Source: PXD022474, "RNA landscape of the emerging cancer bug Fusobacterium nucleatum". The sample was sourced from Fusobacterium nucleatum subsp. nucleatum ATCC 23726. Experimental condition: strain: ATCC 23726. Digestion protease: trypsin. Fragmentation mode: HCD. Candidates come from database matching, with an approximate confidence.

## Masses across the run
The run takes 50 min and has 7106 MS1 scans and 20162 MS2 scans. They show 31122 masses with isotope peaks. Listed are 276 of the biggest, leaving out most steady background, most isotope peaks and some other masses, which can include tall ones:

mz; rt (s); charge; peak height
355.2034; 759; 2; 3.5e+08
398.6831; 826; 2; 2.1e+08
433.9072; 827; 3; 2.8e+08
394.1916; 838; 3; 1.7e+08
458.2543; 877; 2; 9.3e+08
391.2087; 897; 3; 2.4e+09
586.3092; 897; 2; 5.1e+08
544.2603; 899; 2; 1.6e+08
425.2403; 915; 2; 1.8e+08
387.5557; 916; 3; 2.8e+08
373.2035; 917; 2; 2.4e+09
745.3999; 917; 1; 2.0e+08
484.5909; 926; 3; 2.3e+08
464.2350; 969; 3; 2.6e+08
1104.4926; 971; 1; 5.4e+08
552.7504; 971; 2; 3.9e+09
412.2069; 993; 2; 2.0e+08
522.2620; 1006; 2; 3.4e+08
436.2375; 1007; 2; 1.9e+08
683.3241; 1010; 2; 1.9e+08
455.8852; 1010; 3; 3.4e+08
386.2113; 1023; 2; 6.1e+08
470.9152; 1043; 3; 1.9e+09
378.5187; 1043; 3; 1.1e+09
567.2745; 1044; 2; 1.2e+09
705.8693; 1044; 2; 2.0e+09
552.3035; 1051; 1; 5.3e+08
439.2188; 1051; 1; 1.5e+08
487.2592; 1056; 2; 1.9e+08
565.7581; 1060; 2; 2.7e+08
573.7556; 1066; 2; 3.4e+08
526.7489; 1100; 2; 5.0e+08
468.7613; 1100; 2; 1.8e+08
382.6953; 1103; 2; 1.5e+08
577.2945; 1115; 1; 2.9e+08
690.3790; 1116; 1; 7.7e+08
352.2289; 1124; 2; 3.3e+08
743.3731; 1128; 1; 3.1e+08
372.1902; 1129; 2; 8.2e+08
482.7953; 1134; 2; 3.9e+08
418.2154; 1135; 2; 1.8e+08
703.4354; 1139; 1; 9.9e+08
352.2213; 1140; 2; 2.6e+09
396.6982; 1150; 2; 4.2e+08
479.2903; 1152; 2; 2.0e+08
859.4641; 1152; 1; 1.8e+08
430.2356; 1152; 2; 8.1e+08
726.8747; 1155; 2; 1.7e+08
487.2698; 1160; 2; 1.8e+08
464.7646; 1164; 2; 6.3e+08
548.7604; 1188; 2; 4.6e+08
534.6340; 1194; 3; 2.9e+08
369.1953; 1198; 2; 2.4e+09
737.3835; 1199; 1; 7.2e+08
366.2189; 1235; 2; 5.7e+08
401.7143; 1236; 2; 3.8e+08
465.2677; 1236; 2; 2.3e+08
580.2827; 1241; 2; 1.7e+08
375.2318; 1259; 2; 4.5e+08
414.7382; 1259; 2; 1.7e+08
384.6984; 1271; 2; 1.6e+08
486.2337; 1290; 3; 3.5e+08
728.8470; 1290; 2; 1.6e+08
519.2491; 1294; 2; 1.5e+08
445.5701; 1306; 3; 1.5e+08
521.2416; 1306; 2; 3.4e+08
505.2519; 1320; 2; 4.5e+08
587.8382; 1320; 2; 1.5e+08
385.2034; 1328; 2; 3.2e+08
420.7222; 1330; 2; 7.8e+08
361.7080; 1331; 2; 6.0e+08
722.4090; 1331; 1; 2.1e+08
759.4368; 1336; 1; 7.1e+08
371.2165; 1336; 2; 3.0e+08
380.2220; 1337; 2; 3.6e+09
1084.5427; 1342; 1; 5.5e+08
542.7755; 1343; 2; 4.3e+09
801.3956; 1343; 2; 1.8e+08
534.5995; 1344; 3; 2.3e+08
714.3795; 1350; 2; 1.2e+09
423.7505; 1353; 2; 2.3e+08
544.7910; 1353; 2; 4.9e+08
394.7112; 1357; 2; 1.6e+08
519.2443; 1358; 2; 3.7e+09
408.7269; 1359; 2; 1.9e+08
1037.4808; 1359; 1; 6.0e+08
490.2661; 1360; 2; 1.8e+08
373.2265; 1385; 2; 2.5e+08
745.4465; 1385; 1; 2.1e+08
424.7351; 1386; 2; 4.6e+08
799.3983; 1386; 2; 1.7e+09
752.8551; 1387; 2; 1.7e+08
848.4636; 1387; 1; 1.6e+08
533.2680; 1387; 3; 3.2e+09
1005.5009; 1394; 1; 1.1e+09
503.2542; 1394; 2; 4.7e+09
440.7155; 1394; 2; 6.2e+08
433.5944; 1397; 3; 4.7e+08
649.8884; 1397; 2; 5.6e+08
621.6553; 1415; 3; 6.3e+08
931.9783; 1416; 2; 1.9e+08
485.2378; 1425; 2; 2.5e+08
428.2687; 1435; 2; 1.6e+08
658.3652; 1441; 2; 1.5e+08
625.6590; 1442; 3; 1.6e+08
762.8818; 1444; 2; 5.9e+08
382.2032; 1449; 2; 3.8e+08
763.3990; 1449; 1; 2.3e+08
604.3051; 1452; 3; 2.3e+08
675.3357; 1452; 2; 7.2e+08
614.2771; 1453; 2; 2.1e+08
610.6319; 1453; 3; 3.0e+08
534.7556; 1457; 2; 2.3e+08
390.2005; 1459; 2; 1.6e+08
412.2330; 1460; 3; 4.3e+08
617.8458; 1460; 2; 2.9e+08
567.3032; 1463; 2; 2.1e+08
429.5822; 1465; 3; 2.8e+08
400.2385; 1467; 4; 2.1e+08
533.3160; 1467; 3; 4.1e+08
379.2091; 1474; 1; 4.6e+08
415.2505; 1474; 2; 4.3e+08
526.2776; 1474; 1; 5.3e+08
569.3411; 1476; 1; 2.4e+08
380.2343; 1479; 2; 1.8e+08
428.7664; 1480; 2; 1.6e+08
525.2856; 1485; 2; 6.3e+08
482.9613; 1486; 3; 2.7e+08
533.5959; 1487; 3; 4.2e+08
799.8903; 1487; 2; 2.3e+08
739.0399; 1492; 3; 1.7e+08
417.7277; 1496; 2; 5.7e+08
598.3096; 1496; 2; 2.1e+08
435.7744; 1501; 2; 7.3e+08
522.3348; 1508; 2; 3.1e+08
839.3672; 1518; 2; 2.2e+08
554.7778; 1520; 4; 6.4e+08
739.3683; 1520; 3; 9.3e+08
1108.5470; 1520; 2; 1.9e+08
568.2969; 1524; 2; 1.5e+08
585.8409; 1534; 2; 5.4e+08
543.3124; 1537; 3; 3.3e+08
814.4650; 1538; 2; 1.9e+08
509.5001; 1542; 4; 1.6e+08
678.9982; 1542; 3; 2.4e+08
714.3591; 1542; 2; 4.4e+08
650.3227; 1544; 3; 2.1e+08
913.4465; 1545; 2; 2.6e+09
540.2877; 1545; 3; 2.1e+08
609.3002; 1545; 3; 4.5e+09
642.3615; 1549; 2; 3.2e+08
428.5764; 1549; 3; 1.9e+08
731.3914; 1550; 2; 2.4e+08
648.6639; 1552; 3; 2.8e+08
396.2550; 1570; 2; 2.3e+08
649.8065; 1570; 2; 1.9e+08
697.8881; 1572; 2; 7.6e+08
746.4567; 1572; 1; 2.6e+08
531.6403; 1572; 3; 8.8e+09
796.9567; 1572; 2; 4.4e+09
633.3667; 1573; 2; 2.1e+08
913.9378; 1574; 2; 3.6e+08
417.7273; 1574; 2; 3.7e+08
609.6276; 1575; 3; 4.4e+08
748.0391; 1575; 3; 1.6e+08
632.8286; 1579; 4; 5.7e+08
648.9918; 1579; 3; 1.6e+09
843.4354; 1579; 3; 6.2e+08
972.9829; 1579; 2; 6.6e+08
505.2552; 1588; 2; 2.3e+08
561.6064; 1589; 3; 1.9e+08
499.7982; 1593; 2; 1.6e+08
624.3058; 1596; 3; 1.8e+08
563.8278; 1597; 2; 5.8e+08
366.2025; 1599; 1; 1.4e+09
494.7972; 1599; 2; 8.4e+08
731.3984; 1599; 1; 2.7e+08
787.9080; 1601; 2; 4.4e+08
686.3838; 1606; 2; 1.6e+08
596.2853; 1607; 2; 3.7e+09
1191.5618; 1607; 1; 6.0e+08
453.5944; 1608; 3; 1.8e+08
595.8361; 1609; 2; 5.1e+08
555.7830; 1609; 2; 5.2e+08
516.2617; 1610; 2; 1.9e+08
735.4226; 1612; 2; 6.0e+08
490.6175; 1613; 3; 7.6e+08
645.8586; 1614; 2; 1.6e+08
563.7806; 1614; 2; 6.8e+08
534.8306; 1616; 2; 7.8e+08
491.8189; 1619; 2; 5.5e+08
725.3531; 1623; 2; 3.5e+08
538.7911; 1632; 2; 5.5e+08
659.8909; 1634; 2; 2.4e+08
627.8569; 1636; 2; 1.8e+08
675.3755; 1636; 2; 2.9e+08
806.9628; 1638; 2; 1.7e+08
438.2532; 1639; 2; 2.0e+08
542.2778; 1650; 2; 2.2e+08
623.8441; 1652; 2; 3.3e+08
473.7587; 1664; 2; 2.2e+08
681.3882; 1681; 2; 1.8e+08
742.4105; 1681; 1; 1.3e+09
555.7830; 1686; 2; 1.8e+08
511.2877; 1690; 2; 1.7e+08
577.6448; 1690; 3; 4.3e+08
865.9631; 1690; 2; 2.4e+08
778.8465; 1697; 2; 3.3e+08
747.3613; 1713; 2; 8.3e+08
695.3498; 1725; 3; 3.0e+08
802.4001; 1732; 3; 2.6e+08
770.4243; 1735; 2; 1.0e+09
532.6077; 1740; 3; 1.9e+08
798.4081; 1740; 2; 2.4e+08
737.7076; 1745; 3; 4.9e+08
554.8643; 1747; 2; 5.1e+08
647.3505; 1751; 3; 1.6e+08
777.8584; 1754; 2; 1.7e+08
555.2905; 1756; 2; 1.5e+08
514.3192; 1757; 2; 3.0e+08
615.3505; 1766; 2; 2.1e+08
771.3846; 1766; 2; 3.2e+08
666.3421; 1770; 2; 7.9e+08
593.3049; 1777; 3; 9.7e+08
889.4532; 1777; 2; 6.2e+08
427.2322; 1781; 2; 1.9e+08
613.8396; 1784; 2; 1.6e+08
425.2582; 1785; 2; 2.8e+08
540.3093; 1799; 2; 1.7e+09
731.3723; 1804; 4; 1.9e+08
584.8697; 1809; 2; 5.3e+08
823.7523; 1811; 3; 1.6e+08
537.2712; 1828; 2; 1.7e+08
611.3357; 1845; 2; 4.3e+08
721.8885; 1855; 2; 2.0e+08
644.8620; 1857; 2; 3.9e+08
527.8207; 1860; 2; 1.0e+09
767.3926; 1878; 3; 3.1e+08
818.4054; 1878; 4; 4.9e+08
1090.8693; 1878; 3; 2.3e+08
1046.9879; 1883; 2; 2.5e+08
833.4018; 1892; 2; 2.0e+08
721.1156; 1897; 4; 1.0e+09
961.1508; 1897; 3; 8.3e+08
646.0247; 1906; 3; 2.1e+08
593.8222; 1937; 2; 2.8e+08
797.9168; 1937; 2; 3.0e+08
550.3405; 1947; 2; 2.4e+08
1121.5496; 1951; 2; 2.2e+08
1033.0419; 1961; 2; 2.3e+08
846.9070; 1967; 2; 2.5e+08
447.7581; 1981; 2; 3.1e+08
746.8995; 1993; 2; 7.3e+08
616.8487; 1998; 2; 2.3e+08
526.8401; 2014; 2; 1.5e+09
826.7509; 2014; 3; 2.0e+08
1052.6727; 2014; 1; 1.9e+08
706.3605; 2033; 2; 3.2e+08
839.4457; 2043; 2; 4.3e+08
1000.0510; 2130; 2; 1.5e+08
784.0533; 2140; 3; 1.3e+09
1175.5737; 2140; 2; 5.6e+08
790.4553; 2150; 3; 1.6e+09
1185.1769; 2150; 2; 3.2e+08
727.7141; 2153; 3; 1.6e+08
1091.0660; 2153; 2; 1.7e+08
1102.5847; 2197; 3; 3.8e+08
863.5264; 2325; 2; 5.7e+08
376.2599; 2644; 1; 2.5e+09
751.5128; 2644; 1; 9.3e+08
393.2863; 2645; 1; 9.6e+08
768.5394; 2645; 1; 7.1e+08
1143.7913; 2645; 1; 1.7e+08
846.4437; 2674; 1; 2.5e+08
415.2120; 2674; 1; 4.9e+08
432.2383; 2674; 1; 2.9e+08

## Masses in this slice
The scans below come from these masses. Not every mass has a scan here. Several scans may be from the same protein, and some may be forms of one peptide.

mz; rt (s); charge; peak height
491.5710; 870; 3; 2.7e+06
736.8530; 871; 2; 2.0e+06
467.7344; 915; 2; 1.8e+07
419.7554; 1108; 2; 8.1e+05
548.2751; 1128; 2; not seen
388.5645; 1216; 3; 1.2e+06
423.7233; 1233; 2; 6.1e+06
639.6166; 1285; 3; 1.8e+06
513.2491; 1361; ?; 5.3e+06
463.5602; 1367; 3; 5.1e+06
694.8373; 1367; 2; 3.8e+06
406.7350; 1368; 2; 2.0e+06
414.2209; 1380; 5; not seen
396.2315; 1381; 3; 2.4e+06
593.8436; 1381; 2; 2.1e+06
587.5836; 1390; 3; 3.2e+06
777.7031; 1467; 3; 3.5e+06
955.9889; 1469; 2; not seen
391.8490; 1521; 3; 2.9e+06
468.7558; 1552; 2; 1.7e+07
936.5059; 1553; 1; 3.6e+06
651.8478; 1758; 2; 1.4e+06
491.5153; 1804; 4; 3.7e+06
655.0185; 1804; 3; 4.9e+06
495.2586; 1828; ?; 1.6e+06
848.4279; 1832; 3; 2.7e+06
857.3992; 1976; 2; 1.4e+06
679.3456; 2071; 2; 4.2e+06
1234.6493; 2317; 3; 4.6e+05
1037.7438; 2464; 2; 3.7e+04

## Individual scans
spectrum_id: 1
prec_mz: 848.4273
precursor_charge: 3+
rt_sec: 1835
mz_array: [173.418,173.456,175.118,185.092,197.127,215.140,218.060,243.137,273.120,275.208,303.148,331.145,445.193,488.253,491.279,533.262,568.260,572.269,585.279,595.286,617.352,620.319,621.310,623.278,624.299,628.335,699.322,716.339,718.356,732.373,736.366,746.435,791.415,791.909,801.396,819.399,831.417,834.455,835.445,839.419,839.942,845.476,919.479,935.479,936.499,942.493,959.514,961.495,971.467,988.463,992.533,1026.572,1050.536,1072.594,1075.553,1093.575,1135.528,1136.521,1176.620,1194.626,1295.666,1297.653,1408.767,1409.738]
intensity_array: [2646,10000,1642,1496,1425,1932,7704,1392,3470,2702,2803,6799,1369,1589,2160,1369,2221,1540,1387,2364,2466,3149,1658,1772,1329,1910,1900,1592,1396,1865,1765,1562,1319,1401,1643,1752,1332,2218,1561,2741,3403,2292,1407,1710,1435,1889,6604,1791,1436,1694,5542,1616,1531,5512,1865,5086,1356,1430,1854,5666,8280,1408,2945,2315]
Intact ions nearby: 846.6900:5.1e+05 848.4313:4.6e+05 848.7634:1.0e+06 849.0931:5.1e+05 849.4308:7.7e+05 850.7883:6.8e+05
Fragment assignments: 215.140 int. LT, 218.060 b2+, 273.120 int. NSA, 275.208 y2+, 303.148 a3+, 331.145 b3+, 445.193 b4+, 488.253 y9-NH3++, 491.279 y4+, 620.319 y5+, 699.322 b7-NH3+, 716.339 b7+, 834.455 y7+, 835.445 y15++, 988.463 b10+, 992.533 y9+, 1075.553 y10-H2O+, 1093.575 y10+, 1135.528 b11+, 1176.620 y11-H2O+, 1194.626 y11+, 1295.666 y12+, 1408.767 y13+
Sequences that fit:
  C(cam)GINSALTGNFLTTTGTTIETDKK (0.99)
Protein: Biotin synthase (bioB, Q8REU0)

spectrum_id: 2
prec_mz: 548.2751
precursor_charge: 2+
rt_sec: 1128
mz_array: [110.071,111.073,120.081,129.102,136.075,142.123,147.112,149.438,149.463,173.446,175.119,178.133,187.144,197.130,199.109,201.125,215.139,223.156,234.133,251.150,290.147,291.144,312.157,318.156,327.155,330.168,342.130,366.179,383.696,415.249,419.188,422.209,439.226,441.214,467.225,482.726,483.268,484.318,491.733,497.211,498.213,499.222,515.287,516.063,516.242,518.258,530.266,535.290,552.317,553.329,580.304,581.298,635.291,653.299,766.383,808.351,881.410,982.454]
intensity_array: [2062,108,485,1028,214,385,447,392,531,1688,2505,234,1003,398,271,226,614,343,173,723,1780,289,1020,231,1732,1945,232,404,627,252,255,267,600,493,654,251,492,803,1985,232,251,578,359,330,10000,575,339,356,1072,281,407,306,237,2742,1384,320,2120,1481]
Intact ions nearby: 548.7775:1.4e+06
Fragment assignments: 110.071 immonium H, 175.119 y1+, 187.144 a2+, 197.130 b2-H2O+, 215.139 b2+, 223.156 int. LH-CO, 251.150 int. LH, 290.147 y2+, 312.157 b3-H2O+, 327.155 y5++, 330.168 b3+, 342.130 int. PED, 366.179 int. DLH, 383.696 y6++, 419.188 y3+, 441.214 y7++, 467.225 int. TDLH, 482.726 y8-H2O++, 491.733 y8++, 516.242 y4+, 552.317 a5+, 580.304 b5+, 635.291 y5-H2O+, 653.299 y5+, 766.383 y6+, 881.410 y7+, 982.454 y8+
Sequences that fit:
  ITDLHPEDR (0.99)
Protein: 4-hydroxy-3-methylbut-2-enyl diphosphate reductase (ispH, Q8RI52)

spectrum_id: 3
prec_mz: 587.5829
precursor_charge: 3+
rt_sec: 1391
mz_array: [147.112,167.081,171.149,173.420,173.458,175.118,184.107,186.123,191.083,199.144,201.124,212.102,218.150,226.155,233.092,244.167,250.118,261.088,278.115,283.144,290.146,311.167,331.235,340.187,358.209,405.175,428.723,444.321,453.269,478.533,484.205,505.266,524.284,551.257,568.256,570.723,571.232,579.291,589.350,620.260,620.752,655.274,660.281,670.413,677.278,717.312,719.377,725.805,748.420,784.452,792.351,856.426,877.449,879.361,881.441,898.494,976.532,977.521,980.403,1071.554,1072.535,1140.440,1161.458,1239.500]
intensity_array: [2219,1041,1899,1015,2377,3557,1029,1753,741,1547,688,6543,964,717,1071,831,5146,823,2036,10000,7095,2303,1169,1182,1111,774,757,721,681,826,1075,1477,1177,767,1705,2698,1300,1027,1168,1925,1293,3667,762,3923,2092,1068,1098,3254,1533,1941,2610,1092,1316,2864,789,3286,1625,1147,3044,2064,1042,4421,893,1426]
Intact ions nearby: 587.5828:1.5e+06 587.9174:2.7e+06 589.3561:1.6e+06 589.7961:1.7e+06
Fragment assignments: 175.118 y1+, 283.144 a2+, 290.146 y2+, 405.175 y3+, 484.205 y12+++, 570.723 y9++, 620.260 y10++, 655.274 y5+, 677.278 y11++, 725.805 y12++, 879.361 y7+, 980.403 y8+, 1140.440 y9+, 1239.500 y10+
Sequences that fit:
  FYPNVC(cam)TSHSYDDR (0.99)
Protein: Biotin synthase (bioB, Q8REU0)

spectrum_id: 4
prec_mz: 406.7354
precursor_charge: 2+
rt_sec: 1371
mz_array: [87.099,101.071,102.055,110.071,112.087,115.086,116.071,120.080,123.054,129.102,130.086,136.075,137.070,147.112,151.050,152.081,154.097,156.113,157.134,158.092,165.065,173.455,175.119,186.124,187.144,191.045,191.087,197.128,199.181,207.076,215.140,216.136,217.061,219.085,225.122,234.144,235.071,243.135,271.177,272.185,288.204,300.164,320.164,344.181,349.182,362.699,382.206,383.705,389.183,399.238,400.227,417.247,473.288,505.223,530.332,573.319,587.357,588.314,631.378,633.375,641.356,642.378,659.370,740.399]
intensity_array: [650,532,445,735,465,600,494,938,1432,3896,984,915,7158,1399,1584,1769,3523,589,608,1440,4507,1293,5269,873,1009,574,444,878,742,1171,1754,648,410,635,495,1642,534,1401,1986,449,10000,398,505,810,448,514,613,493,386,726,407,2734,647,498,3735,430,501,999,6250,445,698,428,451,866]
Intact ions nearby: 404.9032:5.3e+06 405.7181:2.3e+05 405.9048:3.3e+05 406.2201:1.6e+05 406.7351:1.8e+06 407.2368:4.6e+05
Fragment assignments: no ion series assigned
Sequences that fit: not identified

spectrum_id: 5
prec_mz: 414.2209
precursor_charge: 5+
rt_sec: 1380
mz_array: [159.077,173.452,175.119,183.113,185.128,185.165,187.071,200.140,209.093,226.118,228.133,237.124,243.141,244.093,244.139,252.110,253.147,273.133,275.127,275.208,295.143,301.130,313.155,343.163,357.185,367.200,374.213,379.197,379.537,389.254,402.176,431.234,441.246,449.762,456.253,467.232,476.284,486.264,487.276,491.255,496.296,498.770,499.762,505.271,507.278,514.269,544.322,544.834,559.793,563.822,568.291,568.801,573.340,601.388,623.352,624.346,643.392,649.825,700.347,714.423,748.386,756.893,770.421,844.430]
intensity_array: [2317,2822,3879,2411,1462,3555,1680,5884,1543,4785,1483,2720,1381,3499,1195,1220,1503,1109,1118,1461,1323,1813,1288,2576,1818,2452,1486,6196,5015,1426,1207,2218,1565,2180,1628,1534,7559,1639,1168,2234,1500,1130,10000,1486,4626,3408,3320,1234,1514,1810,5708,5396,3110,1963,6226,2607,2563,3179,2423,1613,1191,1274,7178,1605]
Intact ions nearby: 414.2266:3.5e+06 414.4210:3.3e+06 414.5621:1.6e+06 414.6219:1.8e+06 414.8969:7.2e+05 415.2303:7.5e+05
Fragment assignments: 175.119 y1+, 185.165 a2+, 244.093 int. DAG, 244.139 y4-H2O++, 253.147 y4++, 343.163 int. VDAG, 374.213 y6++, 379.197 y9+++, 402.176 int. TYH, 431.234 y7++, 456.253 b5+, 467.232 y11+++, 487.276 y4-H2O+, 491.255 y8-NH3++, 499.762 y8++, 568.291 y9++, 649.825 y10++, 700.347 y11++, 748.386 y12-NH3++, 756.893 y12++, 844.430 y7-NH3+
Sequences that fit:
  LVDAGVLTYHHNLESSRR (0.99)
Protein: Biotin synthase (bioB, Q8REU0)

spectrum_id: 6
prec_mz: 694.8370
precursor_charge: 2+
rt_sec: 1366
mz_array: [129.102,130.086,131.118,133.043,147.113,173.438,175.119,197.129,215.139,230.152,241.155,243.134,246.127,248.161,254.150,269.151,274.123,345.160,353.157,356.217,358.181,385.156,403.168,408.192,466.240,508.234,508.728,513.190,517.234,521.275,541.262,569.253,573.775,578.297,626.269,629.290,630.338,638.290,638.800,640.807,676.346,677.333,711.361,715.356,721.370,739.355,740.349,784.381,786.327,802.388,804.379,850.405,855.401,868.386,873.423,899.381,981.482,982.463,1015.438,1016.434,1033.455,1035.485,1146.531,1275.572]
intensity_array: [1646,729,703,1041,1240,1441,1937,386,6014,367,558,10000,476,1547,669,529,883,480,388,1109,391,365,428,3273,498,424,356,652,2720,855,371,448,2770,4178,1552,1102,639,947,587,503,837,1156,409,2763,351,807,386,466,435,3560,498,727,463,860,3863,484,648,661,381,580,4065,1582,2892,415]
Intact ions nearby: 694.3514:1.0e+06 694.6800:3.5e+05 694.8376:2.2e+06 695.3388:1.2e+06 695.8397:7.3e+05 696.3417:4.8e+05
Fragment assignments: 129.102 y1-H2O+, 130.086 y1-NH3+, 133.043 immonium C(cam), 147.113 y1+, 215.139 a2+, 230.152 y2-H2O+, 243.134 b2+, 246.127 int. LC(cam)-CO, 248.161 y2+, 274.123 int. LC(cam), 345.160 int. LC(cam)A, 353.157 int. ASHG, 356.217 b3+, 358.181 y6++, 385.156 int. ELC(cam)-H2O, 403.168 int. ELC(cam), 408.192 y3+, 517.234 y9++, 521.275 y4+, 573.775 y10++, 578.297 y5+, 629.290 y11-H2O++, 638.290 y11++, 715.356 y6+, 784.381 y7-H2O+, 802.388 y7+, 873.423 y8+, 981.482 b9+, 1015.438 y9-H2O+, 1016.434 y9-NH3+, 1033.455 y9+, 1146.531 y10+, 1275.572 y11+
Sequences that fit:
  LELC(cam)ASHGIC(cam)TK (0.99)
Protein: Biotin synthase (bioB, Q8REU0)

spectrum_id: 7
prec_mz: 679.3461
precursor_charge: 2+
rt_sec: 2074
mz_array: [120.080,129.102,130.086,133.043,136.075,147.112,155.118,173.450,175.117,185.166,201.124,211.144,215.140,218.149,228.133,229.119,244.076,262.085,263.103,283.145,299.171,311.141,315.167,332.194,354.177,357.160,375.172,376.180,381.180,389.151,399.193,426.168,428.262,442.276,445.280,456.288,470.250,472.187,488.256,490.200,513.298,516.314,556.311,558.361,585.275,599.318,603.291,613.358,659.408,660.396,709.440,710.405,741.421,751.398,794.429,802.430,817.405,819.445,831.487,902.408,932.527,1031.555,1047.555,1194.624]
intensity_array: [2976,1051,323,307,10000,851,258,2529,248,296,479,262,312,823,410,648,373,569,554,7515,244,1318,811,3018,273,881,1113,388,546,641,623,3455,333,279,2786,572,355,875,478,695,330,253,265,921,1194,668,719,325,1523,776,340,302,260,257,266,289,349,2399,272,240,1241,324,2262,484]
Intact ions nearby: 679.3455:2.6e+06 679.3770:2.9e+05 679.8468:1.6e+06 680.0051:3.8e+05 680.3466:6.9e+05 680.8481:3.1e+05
Fragment assignments: 120.080 immonium F, 129.102 y1-H2O+, 130.086 y1-NH3+, 133.043 immonium C(cam), 136.075 immonium Y, 147.112 y1+, 201.124 y2-NH3+, 215.140 int. TI, 218.149 y2+, 228.133 int. IN, 229.119 int. DL, 244.076 int. C(cam)T-H2O, 262.085 int. C(cam)T, 263.103 int. FD, 283.145 a2+, 299.171 int. INA, 311.141 b2+, 315.167 y3-NH3+, 332.194 y3+, 357.160 int. LC(cam)T-H2O, 375.172 int. LC(cam)T, 389.151 int. DLC(cam), 426.168 b3+, 445.280 y4+, 488.256 int. LC(cam)TI, 490.200 int. DLC(cam)T, 558.361 y5+, 659.408 y6+, 819.445 y7+, 932.527 y8+, 1047.555 y9+, 1194.624 y10+
Sequences that fit:
  YFDLC(cam)TIINAK (0.99)
Protein: Biotin synthase (bioB, Q8REU0)

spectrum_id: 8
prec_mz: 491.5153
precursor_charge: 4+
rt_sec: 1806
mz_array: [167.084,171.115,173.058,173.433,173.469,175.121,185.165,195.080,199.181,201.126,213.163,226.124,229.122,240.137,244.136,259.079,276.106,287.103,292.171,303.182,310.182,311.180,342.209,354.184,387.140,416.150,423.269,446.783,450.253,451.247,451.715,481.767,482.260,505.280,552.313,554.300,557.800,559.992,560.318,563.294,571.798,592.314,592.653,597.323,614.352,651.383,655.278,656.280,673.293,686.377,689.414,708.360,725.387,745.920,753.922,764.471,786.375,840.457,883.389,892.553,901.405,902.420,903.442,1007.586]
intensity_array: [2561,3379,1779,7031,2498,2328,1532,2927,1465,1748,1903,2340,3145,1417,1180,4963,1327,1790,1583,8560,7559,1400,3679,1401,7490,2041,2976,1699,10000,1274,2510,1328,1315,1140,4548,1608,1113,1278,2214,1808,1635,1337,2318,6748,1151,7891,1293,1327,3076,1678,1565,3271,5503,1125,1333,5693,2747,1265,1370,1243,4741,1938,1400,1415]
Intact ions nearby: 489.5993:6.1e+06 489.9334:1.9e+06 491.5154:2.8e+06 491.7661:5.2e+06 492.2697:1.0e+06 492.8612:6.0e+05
Fragment assignments: 171.115 b2+, 292.171 y2-H2O+, 310.182 y2+, 423.269 y3+, 446.783 y7++, 552.313 y4+, 651.383 y5+, 689.414 y11++, 753.922 y12++, 764.471 y6+, 892.553 y7+, 1007.586 y8+
Sequences that fit:
  GLN(deam)GNEKELDKLVEIYK (0.80)
  GLNGN(deam)EKELDKLVEIYK (0.10)
Protein: Biotin synthase (bioB, Q8REU0)

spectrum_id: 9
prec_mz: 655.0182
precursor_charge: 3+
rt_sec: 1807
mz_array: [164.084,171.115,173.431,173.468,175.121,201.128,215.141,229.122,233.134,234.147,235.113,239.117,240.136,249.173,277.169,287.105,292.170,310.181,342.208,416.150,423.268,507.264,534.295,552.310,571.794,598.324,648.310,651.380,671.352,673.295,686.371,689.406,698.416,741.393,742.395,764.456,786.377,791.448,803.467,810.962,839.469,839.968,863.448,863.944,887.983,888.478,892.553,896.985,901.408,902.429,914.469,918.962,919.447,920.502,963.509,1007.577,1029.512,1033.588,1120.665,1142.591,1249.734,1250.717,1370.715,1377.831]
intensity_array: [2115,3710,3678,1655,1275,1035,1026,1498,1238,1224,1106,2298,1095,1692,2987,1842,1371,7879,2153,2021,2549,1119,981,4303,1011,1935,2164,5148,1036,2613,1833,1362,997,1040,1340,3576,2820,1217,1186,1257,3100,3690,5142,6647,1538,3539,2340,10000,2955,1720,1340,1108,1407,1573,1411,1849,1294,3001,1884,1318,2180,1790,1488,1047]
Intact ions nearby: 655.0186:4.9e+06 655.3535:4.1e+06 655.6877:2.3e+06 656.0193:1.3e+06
Fragment assignments: 171.115 b2+, 287.105 int. N(deam)GN, 292.170 y2-H2O+, 310.181 y2+, 342.208 int. LVE, 416.150 int. N(deam)GNE, 423.268 y3+, 534.295 y4-H2O+, 552.310 y4+, 598.324 y15+++, 651.380 y5+, 689.406 y11++, 764.456 y6+, 810.962 y13++, 839.469 y14++, 839.968 y14++ M+1, 887.983 y15-H2O++, 888.478 y15-NH3++, 892.553 y7+, 896.985 y15++, 1007.577 y8+, 1120.665 y9+, 1249.734 y10+, 1377.831 y11+
Sequences that fit:
  GLN(deam)GNEKELDKLVEIYK (0.85)
Protein: Biotin synthase (bioB, Q8REU0)

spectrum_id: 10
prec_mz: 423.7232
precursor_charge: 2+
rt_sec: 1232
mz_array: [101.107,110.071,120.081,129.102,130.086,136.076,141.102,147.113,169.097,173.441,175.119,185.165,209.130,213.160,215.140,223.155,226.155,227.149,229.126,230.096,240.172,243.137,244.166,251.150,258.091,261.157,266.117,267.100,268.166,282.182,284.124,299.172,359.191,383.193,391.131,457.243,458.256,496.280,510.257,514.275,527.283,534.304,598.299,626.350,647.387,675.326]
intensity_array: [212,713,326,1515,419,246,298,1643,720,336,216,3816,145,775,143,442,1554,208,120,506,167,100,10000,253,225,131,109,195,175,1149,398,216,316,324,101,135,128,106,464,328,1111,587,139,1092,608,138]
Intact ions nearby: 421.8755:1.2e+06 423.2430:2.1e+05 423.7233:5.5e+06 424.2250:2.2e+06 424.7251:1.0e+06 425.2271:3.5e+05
Fragment assignments: 101.107 immonium K, 129.102 y1-H2O+, 130.086 y1-NH3+, 147.113 y1+, 226.155 y2-H2O+, 244.166 y2+, 359.191 y3+
Sequences that fit:
  DIKMDPK (0.30)
Protein: 4-hydroxy-3-methylbut-2-enyl diphosphate reductase (ispH, Q8RI52), if the peptide is right

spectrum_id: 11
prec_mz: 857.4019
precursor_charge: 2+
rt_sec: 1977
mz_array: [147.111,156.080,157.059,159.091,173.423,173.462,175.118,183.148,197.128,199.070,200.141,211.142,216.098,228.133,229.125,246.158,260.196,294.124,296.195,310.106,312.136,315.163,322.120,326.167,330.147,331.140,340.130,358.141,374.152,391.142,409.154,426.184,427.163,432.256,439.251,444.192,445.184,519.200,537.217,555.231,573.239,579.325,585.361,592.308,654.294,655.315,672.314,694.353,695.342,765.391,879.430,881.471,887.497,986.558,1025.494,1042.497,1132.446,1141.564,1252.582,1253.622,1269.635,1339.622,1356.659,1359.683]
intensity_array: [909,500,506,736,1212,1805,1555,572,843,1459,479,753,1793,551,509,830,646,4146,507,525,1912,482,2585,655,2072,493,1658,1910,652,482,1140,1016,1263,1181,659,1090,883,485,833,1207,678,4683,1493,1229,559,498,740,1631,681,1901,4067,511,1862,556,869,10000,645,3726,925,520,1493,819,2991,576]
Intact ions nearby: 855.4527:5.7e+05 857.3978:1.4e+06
Fragment assignments: no ion series assigned
Sequences that fit: no reliable match

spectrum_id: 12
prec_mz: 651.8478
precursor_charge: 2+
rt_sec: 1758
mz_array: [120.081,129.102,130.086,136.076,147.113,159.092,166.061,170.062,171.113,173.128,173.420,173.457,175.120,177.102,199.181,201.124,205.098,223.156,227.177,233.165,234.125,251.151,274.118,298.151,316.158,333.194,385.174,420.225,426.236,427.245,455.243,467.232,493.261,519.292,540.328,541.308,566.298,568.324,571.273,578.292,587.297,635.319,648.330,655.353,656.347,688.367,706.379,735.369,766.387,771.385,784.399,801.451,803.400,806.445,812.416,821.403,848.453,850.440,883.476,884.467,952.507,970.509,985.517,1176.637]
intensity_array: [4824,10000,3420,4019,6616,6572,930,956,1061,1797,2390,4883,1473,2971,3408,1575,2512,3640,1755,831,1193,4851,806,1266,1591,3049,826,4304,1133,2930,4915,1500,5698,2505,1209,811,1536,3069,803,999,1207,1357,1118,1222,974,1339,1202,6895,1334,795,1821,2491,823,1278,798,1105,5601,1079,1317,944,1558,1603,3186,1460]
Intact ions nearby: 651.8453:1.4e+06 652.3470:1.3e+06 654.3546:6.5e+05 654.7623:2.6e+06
Fragment assignments: 120.081 immonium F, 129.102 y1-H2O+, 130.086 y1-NH3+, 147.113 y1+, 159.092 immonium W, 173.128 int. IS-CO, 177.102 a2+, 201.124 int. IS, 205.098 b2+, 223.156 int. IH-CO, 251.151 int. IH, 274.118 int. SW, 316.158 y5-NH3++, 333.194 y2+, 420.225 y3+, 427.245 a4+, 455.243 b4+, 493.261 y8++, 519.292 y4+, 540.328 a5+, 568.324 b5+, 648.330 y5+, 655.353 b6+, 735.369 y6+, 766.387 b7-H2O+, 784.399 b7+, 848.453 y7+, 883.476 b8+, 952.507 b9-H2O+, 970.509 b9+, 985.517 y8+
Sequences that fit:
  GFIHISEVSWK (0.99)
Protein: 4-hydroxy-3-methylbut-2-enyl diphosphate reductase (ispH, Q8RI52)

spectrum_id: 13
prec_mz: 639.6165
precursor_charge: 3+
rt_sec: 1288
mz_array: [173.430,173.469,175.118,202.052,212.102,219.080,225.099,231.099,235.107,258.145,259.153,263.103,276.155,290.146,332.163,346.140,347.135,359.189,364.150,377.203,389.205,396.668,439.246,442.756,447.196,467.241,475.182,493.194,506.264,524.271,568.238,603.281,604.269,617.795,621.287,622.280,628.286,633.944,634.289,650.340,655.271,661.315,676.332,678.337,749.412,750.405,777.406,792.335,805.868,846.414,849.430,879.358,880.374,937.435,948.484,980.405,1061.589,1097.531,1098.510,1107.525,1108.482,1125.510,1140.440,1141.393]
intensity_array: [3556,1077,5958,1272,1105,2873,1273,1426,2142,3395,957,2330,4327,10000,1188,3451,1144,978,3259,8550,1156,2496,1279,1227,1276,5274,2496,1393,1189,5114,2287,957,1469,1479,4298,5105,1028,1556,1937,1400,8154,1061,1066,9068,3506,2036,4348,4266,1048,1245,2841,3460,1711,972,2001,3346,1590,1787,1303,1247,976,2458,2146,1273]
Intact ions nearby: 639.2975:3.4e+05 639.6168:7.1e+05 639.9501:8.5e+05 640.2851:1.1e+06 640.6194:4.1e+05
Compared with scan 3, this peptide measures about 156.10 Da heavier. The peaks in common include that scan's y1+, y2+, y5+, y7+, y8+ and y9+.
Fragment assignments: 175.118 y1+, 212.102 int. PN, 225.099 int. SH, 290.146 y2+, 389.205 b6++, 396.668 y6++, 439.246 a3+, 467.241 b3+, 568.238 y4+, 633.944 precursor-NH3+++, 650.340 a5+, 655.271 y5+, 661.315 b5-NH3+, 678.337 b5+, 749.412 a6+, 777.406 b6+, 792.335 y6+, 879.358 y7+, 937.435 b7+, 980.405 y8+, 1108.482 b9-NH3+, 1125.510 b9+, 1140.440 y9+
Sequences that fit:
  RFYPNVC(cam)TSHSYDDR (0.99)
Protein: Biotin synthase (bioB, Q8REU0)

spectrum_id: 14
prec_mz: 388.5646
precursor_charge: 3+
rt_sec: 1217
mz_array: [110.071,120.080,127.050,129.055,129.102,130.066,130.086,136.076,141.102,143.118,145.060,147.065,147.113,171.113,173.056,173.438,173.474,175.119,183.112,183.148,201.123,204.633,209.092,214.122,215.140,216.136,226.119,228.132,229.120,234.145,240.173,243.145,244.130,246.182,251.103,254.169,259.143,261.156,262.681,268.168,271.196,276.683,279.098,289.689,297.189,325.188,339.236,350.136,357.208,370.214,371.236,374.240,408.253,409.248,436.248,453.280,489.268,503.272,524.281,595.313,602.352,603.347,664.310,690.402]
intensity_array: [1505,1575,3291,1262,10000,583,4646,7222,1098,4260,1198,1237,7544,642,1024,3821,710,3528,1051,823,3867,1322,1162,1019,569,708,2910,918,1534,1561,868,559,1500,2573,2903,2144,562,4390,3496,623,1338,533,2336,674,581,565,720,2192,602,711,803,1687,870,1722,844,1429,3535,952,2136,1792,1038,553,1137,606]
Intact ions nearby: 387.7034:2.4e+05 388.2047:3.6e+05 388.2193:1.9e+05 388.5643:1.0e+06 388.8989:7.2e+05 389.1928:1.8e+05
Fragment assignments: 129.102 b2++, 130.086 y1-NH3+, 136.076 immonium Y, 147.113 y1+, 240.173 b2-NH3+, 246.182 y2+, 276.683 b5-NH3++, 339.236 b3-NH3+, 350.136 int. ADY, 409.248 y3+, 453.280 b4-NH3+, 524.281 y4+, 595.313 y5+
Sequences that fit:
  KKVNVADYVK (0.99)
Protein: 4-hydroxy-3-methylbut-2-enyl diphosphate reductase (ispH, Q8RI52)

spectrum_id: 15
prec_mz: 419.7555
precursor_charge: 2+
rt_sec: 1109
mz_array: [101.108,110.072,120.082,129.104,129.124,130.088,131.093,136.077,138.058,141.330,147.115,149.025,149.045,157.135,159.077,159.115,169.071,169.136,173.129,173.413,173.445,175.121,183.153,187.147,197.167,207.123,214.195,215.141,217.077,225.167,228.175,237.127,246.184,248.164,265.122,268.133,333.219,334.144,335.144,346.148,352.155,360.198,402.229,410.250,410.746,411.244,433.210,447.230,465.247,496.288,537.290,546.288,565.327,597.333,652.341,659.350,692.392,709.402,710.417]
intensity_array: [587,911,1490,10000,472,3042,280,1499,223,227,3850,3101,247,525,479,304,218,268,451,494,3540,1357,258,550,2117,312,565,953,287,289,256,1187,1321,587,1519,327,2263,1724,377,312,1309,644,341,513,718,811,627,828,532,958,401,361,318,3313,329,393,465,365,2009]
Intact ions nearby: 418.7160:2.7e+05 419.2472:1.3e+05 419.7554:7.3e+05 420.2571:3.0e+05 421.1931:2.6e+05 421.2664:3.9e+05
Fragment assignments: 101.108 a1+, 129.104 y1-H2O+, 130.088 y1-NH3+, 131.093 y1-NH3+ M+1, 136.077 immonium Y, 147.115 y1+, 214.195 a2+, 228.175 y2-H2O+, 246.184 y2+, 333.219 y3+, 334.144 int. TYS-H2O, 352.155 int. TYS, 411.244 precursor-NH3++, 496.288 y4+, 597.333 y5+, 710.417 y6+
Sequences that fit:
  KITYSVK (0.98)
Protein: 4-hydroxy-3-methylbut-2-enyl diphosphate reductase (ispH, Q8RI52)

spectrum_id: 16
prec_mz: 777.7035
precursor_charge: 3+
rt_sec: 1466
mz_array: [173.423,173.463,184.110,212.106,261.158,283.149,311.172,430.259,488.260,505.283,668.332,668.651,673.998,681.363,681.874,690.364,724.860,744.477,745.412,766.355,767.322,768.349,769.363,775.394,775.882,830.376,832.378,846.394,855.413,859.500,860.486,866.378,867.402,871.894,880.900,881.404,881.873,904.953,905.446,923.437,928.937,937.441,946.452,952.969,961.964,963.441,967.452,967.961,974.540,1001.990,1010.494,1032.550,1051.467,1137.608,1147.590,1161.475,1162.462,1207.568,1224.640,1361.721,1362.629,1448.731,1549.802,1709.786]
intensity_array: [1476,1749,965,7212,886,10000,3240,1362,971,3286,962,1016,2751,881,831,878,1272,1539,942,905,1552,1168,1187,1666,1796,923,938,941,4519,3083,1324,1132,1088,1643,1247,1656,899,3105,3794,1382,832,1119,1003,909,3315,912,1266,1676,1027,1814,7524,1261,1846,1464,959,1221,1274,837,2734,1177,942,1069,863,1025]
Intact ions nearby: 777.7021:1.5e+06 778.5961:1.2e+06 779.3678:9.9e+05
Fragment assignments: 283.149 a2+, 430.259 y7++, 673.998 y17+++, 681.363 y11++, 724.860 y12++, 744.477 y6+, 775.394 y13++, 846.394 y14-H2O++, 855.413 y14++, 859.500 y7+, 904.953 y15++, 952.969 y16-H2O++, 961.964 y16++, 974.540 y8+, 1001.990 y17-NH3++, 1010.494 y17++, 1137.608 y9+, 1224.640 y10+, 1361.721 y11+, 1448.731 y12+, 1549.802 y13+, 1709.786 y14+
Sequences that fit:
  FYPNVC(cam)TSHSYDDRINTIK via the M+1 peak (0.99)
Protein: Biotin synthase (bioB, Q8REU0)

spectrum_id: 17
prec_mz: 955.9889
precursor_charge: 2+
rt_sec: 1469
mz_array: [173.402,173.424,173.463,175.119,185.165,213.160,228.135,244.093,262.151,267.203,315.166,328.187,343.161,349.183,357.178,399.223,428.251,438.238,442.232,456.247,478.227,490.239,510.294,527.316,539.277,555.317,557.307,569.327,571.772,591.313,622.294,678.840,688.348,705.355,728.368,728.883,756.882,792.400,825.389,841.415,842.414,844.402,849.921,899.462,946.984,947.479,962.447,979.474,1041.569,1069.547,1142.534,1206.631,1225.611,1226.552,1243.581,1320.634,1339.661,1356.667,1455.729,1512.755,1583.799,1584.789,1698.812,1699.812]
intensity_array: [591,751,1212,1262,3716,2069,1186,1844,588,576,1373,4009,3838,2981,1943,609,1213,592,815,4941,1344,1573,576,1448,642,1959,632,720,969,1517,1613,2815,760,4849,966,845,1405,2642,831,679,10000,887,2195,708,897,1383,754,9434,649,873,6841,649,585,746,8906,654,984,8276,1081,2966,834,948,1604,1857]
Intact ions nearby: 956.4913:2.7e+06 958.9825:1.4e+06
Compared with scan 5, this peptide measures about 156.10 Da lighter. Shared peaks include that scan's b5+ and y1+. Moved by the same mass, divided by the ion's charge: that scan's y9++ to 490.239 (y8++ here), y10++ to 571.772 (y9++ here), y11++ to 622.294 (y10++ here), y12++ to 678.840 (y11++ here).
Fragment assignments: 175.119 y1+, 185.165 a2+, 213.160 b2+, 228.135 int. NL, 244.093 int. DAG, 262.151 y2+, 328.187 b3+, 343.161 int. VDAG, 349.183 y3+, 357.178 int. NLE, 399.223 b4+, 428.251 a5+, 438.238 b5-H2O+, 456.247 b5+, 478.227 y4+, 490.239 y8++, 527.316 a6+, 555.317 b6+, 571.772 y9++, 591.313 y5+, 622.294 y10++, 678.840 y11++, 705.355 y6+, 728.368 y12++, 756.882 y13++, 792.400 y14++, 825.389 y7-NH3+, 842.414 y7+, 849.921 y15++, 899.462 y16++, 946.984 precursor-H2O++, 947.479 precursor-NH3++, 962.447 y8-NH3+, 979.474 y8+, 1142.534 y9+, 1206.631 b11+, 1226.552 y10-NH3+, 1243.581 y10+, 1339.661 y11-NH3+, 1356.667 y11+, 1455.729 y12+, 1512.755 y13+, 1583.799 y14+, 1584.789 y14+ M+1, 1698.812 y15+, 1699.812 y15+ M+1
Sequences that fit:
  LVDAGVLTYHHNLESSR (0.99)
Protein: Biotin synthase (bioB, Q8REU0)

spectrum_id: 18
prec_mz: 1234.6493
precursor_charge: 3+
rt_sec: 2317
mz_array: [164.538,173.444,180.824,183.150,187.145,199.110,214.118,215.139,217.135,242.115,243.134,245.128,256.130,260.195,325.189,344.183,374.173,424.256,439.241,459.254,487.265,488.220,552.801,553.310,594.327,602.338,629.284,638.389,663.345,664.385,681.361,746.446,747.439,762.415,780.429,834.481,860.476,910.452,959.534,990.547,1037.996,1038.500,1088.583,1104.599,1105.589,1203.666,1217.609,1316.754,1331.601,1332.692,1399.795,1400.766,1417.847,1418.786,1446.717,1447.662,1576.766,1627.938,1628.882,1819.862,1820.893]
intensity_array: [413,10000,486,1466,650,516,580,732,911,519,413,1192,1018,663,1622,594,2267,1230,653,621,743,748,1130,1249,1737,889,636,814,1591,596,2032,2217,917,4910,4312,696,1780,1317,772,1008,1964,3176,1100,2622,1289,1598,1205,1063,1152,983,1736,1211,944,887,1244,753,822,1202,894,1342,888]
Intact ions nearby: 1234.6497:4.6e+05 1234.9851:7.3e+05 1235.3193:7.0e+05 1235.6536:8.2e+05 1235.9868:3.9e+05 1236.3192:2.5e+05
Fragment assignments: 187.145 y3++, 214.118 int. NV, 215.139 b2+, 217.135 int. PF-CO, 243.134 int. LE, 245.128 int. PF, 256.130 int. PGT, 260.195 y2+, 325.189 int. PIN, 344.183 b3+, 374.173 int. PFE, 424.256 int. VPIN, 439.241 b8++, 552.801 b10++, 594.327 b5+, 602.338 b11++, 638.389 int. PINVLT, 663.345 b6-H2O+, 681.361 b6+, 746.446 y6+, 762.415 b7-H2O+, 780.429 b7+, 860.476 y7+, 910.452 y15++, 990.547 b9+, 1037.996 y18++, 1038.500 y18++ M+1, 1088.583 y9+, 1104.599 b10+, 1203.666 b11+, 1316.754 b12+, 1399.795 b13-H2O+, 1400.766 b13-NH3+, 1446.717 y12+, 1627.938 b15+, 1819.862 y15+
Sequences that fit:
  TLEIHSVPINVLTPIPGTPFEN(deam)NEEVNPFEILK (0.50)
  TLEIHSVPINVLTPIPGTPFENN(deam)EEVNPFEILK (0.45)
Protein: a variant or close relative of Biotin synthase (bioB, Q8REU0)

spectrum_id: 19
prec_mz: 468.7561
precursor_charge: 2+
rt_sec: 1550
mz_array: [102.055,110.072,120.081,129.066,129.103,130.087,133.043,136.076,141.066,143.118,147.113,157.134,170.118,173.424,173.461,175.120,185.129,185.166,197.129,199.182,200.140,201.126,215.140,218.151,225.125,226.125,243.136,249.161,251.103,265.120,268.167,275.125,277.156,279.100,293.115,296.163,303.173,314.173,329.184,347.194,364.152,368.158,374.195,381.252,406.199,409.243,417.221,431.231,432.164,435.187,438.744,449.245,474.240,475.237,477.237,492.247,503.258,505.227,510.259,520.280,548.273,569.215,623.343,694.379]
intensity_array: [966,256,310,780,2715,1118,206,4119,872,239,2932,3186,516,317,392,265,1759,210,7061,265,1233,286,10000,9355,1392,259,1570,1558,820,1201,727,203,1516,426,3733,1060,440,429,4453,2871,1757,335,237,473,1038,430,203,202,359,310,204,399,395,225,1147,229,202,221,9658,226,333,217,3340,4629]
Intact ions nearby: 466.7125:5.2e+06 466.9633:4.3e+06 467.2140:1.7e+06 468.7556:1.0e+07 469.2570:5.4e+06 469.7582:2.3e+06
Fragment assignments: 102.055 a1+, 129.103 y1-H2O+, 130.087 y1-NH3+, 136.076 immonium Y, 147.113 y1+, 157.134 int. LA-CO, 185.129 int. LA, 200.140 y2-H2O+, 201.126 y2-NH3+, 215.140 a2+, 218.151 y2+, 225.125 b2-H2O+, 243.136 b2+, 249.161 int. LY-CO, 265.120 int. YE-CO, 277.156 int. LY, 293.115 int. YE, 296.163 b3-H2O+, 303.173 y5-H2O++, 314.173 b3+, 329.184 y3-H2O+, 347.194 y3+, 364.152 int. YEA, 406.199 int. LYE, 409.243 b4-H2O+, 477.237 int. ALYE, 492.247 y4-H2O+, 510.259 y4+, 623.343 y5+, 694.379 y6+
Sequences that fit:
  ELALYEAK (0.99)
Protein: Biotin synthase (bioB, Q8REU0)

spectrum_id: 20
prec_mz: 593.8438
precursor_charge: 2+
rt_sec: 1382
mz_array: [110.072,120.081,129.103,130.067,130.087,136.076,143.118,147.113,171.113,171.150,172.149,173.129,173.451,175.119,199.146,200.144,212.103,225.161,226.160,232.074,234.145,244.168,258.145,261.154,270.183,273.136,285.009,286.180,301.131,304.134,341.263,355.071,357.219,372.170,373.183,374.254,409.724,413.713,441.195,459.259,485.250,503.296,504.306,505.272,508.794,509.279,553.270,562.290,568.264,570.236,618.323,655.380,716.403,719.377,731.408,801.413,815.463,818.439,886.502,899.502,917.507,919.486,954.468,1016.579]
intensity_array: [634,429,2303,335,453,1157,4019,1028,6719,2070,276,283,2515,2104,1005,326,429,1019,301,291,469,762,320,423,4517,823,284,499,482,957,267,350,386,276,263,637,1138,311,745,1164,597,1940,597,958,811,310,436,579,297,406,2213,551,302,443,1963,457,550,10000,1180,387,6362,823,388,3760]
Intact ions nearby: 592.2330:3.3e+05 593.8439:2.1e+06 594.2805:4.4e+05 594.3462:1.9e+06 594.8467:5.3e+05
Fragment assignments: 143.118 a2+, 171.113 b2+, 171.150 int. VV-CO, 175.119 y1+, 199.146 int. VV, 270.183 b3+, 374.254 y3+, 409.724 y7++, 459.259 y8++, 503.296 y4+, 508.794 y9++, 618.323 y5+, 731.408 y6+, 801.413 y7-NH3+, 818.439 y7+, 899.502 y8-H2O+, 917.507 y8+, 1016.579 y9+
Sequences that fit:
  AVVVSLDEAKR (0.99)
Protein: 4-hydroxy-3-methylbut-2-enyl diphosphate reductase (ispH, Q8RI52)

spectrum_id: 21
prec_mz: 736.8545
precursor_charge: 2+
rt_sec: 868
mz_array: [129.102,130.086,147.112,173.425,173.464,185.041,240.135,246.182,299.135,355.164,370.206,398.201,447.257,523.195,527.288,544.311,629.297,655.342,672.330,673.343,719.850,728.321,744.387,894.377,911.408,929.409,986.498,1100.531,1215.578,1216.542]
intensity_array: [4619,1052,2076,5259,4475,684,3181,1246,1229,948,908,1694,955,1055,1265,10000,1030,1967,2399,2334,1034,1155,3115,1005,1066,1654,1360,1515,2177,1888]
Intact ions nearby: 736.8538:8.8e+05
Fragment assignments: 129.102 y1-H2O+, 130.086 y1-NH3+, 147.112 y1+, 240.135 b2-H2O+, 246.182 y2+, 299.135 int. PSN, 355.164 b3-H2O+, 398.201 int. PSNV, 447.257 y4+, 527.288 y5-NH3+, 544.311 y5+, 655.342 y6-H2O+, 672.330 y12++, 673.343 y6+, 744.387 y7+, 929.409 b8+, 986.498 y9+, 1100.531 y10+, 1215.578 y11+
Sequences that fit:
  EKDNNQAEPSNVK (0.99)
Protein: Biotin synthase (bioB, Q8REU0)

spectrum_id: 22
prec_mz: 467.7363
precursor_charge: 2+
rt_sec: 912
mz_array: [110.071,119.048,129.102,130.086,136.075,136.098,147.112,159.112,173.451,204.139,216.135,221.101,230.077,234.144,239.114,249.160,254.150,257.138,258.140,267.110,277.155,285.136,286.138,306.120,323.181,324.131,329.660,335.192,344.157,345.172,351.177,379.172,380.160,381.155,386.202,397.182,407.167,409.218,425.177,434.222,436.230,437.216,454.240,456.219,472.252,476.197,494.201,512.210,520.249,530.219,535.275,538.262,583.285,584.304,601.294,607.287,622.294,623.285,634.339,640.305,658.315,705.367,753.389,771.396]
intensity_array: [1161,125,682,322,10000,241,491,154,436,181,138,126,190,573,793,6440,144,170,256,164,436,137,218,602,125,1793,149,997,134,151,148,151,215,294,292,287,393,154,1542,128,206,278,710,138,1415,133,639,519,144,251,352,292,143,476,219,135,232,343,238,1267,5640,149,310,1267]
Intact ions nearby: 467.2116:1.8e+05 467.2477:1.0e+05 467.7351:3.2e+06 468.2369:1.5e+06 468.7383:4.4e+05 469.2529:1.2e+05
Fragment assignments: 110.071 immonium H, 129.102 y1-H2O+, 130.086 y1-NH3+, 136.075 immonium Y, 147.112 y1+, 216.135 y2-H2O+, 221.101 int. HT-H2O, 234.144 y2+, 239.114 int. HT, 249.160 a2+, 267.110 int. EH, 277.155 b2+, 306.120 int. GEH-H2O, 324.131 int. GEH, 329.660 y6++, 335.192 y3+, 386.202 y7++, 425.177 int. GEHT, 437.216 int. IGEH, 454.240 y4-H2O+, 472.252 y4+, 583.285 y5-H2O+, 601.294 y5+, 640.305 y6-H2O+, 658.315 y6+, 753.389 y7-H2O+, 771.396 y7+
Sequences that fit:
  YIGEHTSK (0.99)
Protein: Biotin synthase (bioB, Q8REU0)

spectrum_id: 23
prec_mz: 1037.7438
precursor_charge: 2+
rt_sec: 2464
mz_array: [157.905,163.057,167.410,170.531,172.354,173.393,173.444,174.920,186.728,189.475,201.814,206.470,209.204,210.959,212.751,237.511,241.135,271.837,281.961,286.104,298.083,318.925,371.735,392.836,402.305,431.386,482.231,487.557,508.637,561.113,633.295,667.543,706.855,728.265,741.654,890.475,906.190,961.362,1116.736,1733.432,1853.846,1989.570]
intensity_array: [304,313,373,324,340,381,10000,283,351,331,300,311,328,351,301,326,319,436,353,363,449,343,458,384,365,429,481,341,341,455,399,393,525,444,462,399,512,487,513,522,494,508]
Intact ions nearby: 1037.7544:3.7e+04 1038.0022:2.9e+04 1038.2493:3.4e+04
Fragment assignments: no ion series assigned
Sequences that fit: no reliable match

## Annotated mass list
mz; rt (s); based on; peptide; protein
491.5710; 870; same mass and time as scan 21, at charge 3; EKDNNQAEPSNVK; bioB
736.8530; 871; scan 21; EKDNNQAEPSNVK; bioB
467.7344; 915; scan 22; YIGEHTSK; bioB
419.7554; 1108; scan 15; KITYSVK; ispH
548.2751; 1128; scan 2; ITDLHPEDR; ispH
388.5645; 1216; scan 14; KKVNVADYVK; ispH
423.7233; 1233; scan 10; DIKMDPK (only a guess); ispH, if the peptide is right
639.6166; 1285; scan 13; RFYPNVC(cam)TSHSYDDR; bioB
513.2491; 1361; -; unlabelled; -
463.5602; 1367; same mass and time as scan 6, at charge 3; LELC(cam)ASHGIC(cam)TK; bioB
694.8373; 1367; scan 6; LELC(cam)ASHGIC(cam)TK; bioB
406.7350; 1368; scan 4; unlabelled; -
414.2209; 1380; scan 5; LVDAGVLTYHHNLESSRR; bioB
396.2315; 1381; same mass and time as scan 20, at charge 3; AVVVSLDEAKR; ispH
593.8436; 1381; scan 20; AVVVSLDEAKR; ispH
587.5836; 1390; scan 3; FYPNVC(cam)TSHSYDDR; bioB
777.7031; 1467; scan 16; FYPNVC(cam)TSHSYDDRINTIK via the M+1 peak; bioB
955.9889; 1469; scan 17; LVDAGVLTYHHNLESSR; bioB
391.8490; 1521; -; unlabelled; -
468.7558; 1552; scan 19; ELALYEAK; bioB
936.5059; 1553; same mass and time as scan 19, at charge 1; ELALYEAK; bioB
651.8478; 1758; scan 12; GFIHISEVSWK; ispH
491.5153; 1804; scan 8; GLN(deam)GNEKELDKLVEIYK (uncertain); bioB
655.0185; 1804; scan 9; GLN(deam)GNEKELDKLVEIYK; bioB
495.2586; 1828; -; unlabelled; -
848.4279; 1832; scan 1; C(cam)GINSALTGNFLTTTGTTIETDKK; bioB
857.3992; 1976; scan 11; unlabelled; -
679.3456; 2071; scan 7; YFDLC(cam)TIINAK; bioB
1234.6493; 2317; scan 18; TLEIHSVPINVLTPIPGTPFEN(deam)NEEVNPFEILK (site uncertain); a variant or close relative of bioB
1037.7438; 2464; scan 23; unlabelled; -

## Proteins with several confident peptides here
- Scans 1, 3, 5, 6, 7, 8, 9, 13, 16, 17, 18, 19, 21 and 22: 13 peptides of Biotin synthase (bioB, Q8REU0) or of its close relatives.
- Scans 2, 12, 14, 15 and 20: 5 peptides of 4-hydroxy-3-methylbut-2-enyl diphosphate reductase (ispH, Q8RI52). These scans cover residues 454-460, 501-511, 528-538, 599-608 and 617-625 of its 827 residues. Scan 10 may belong here too.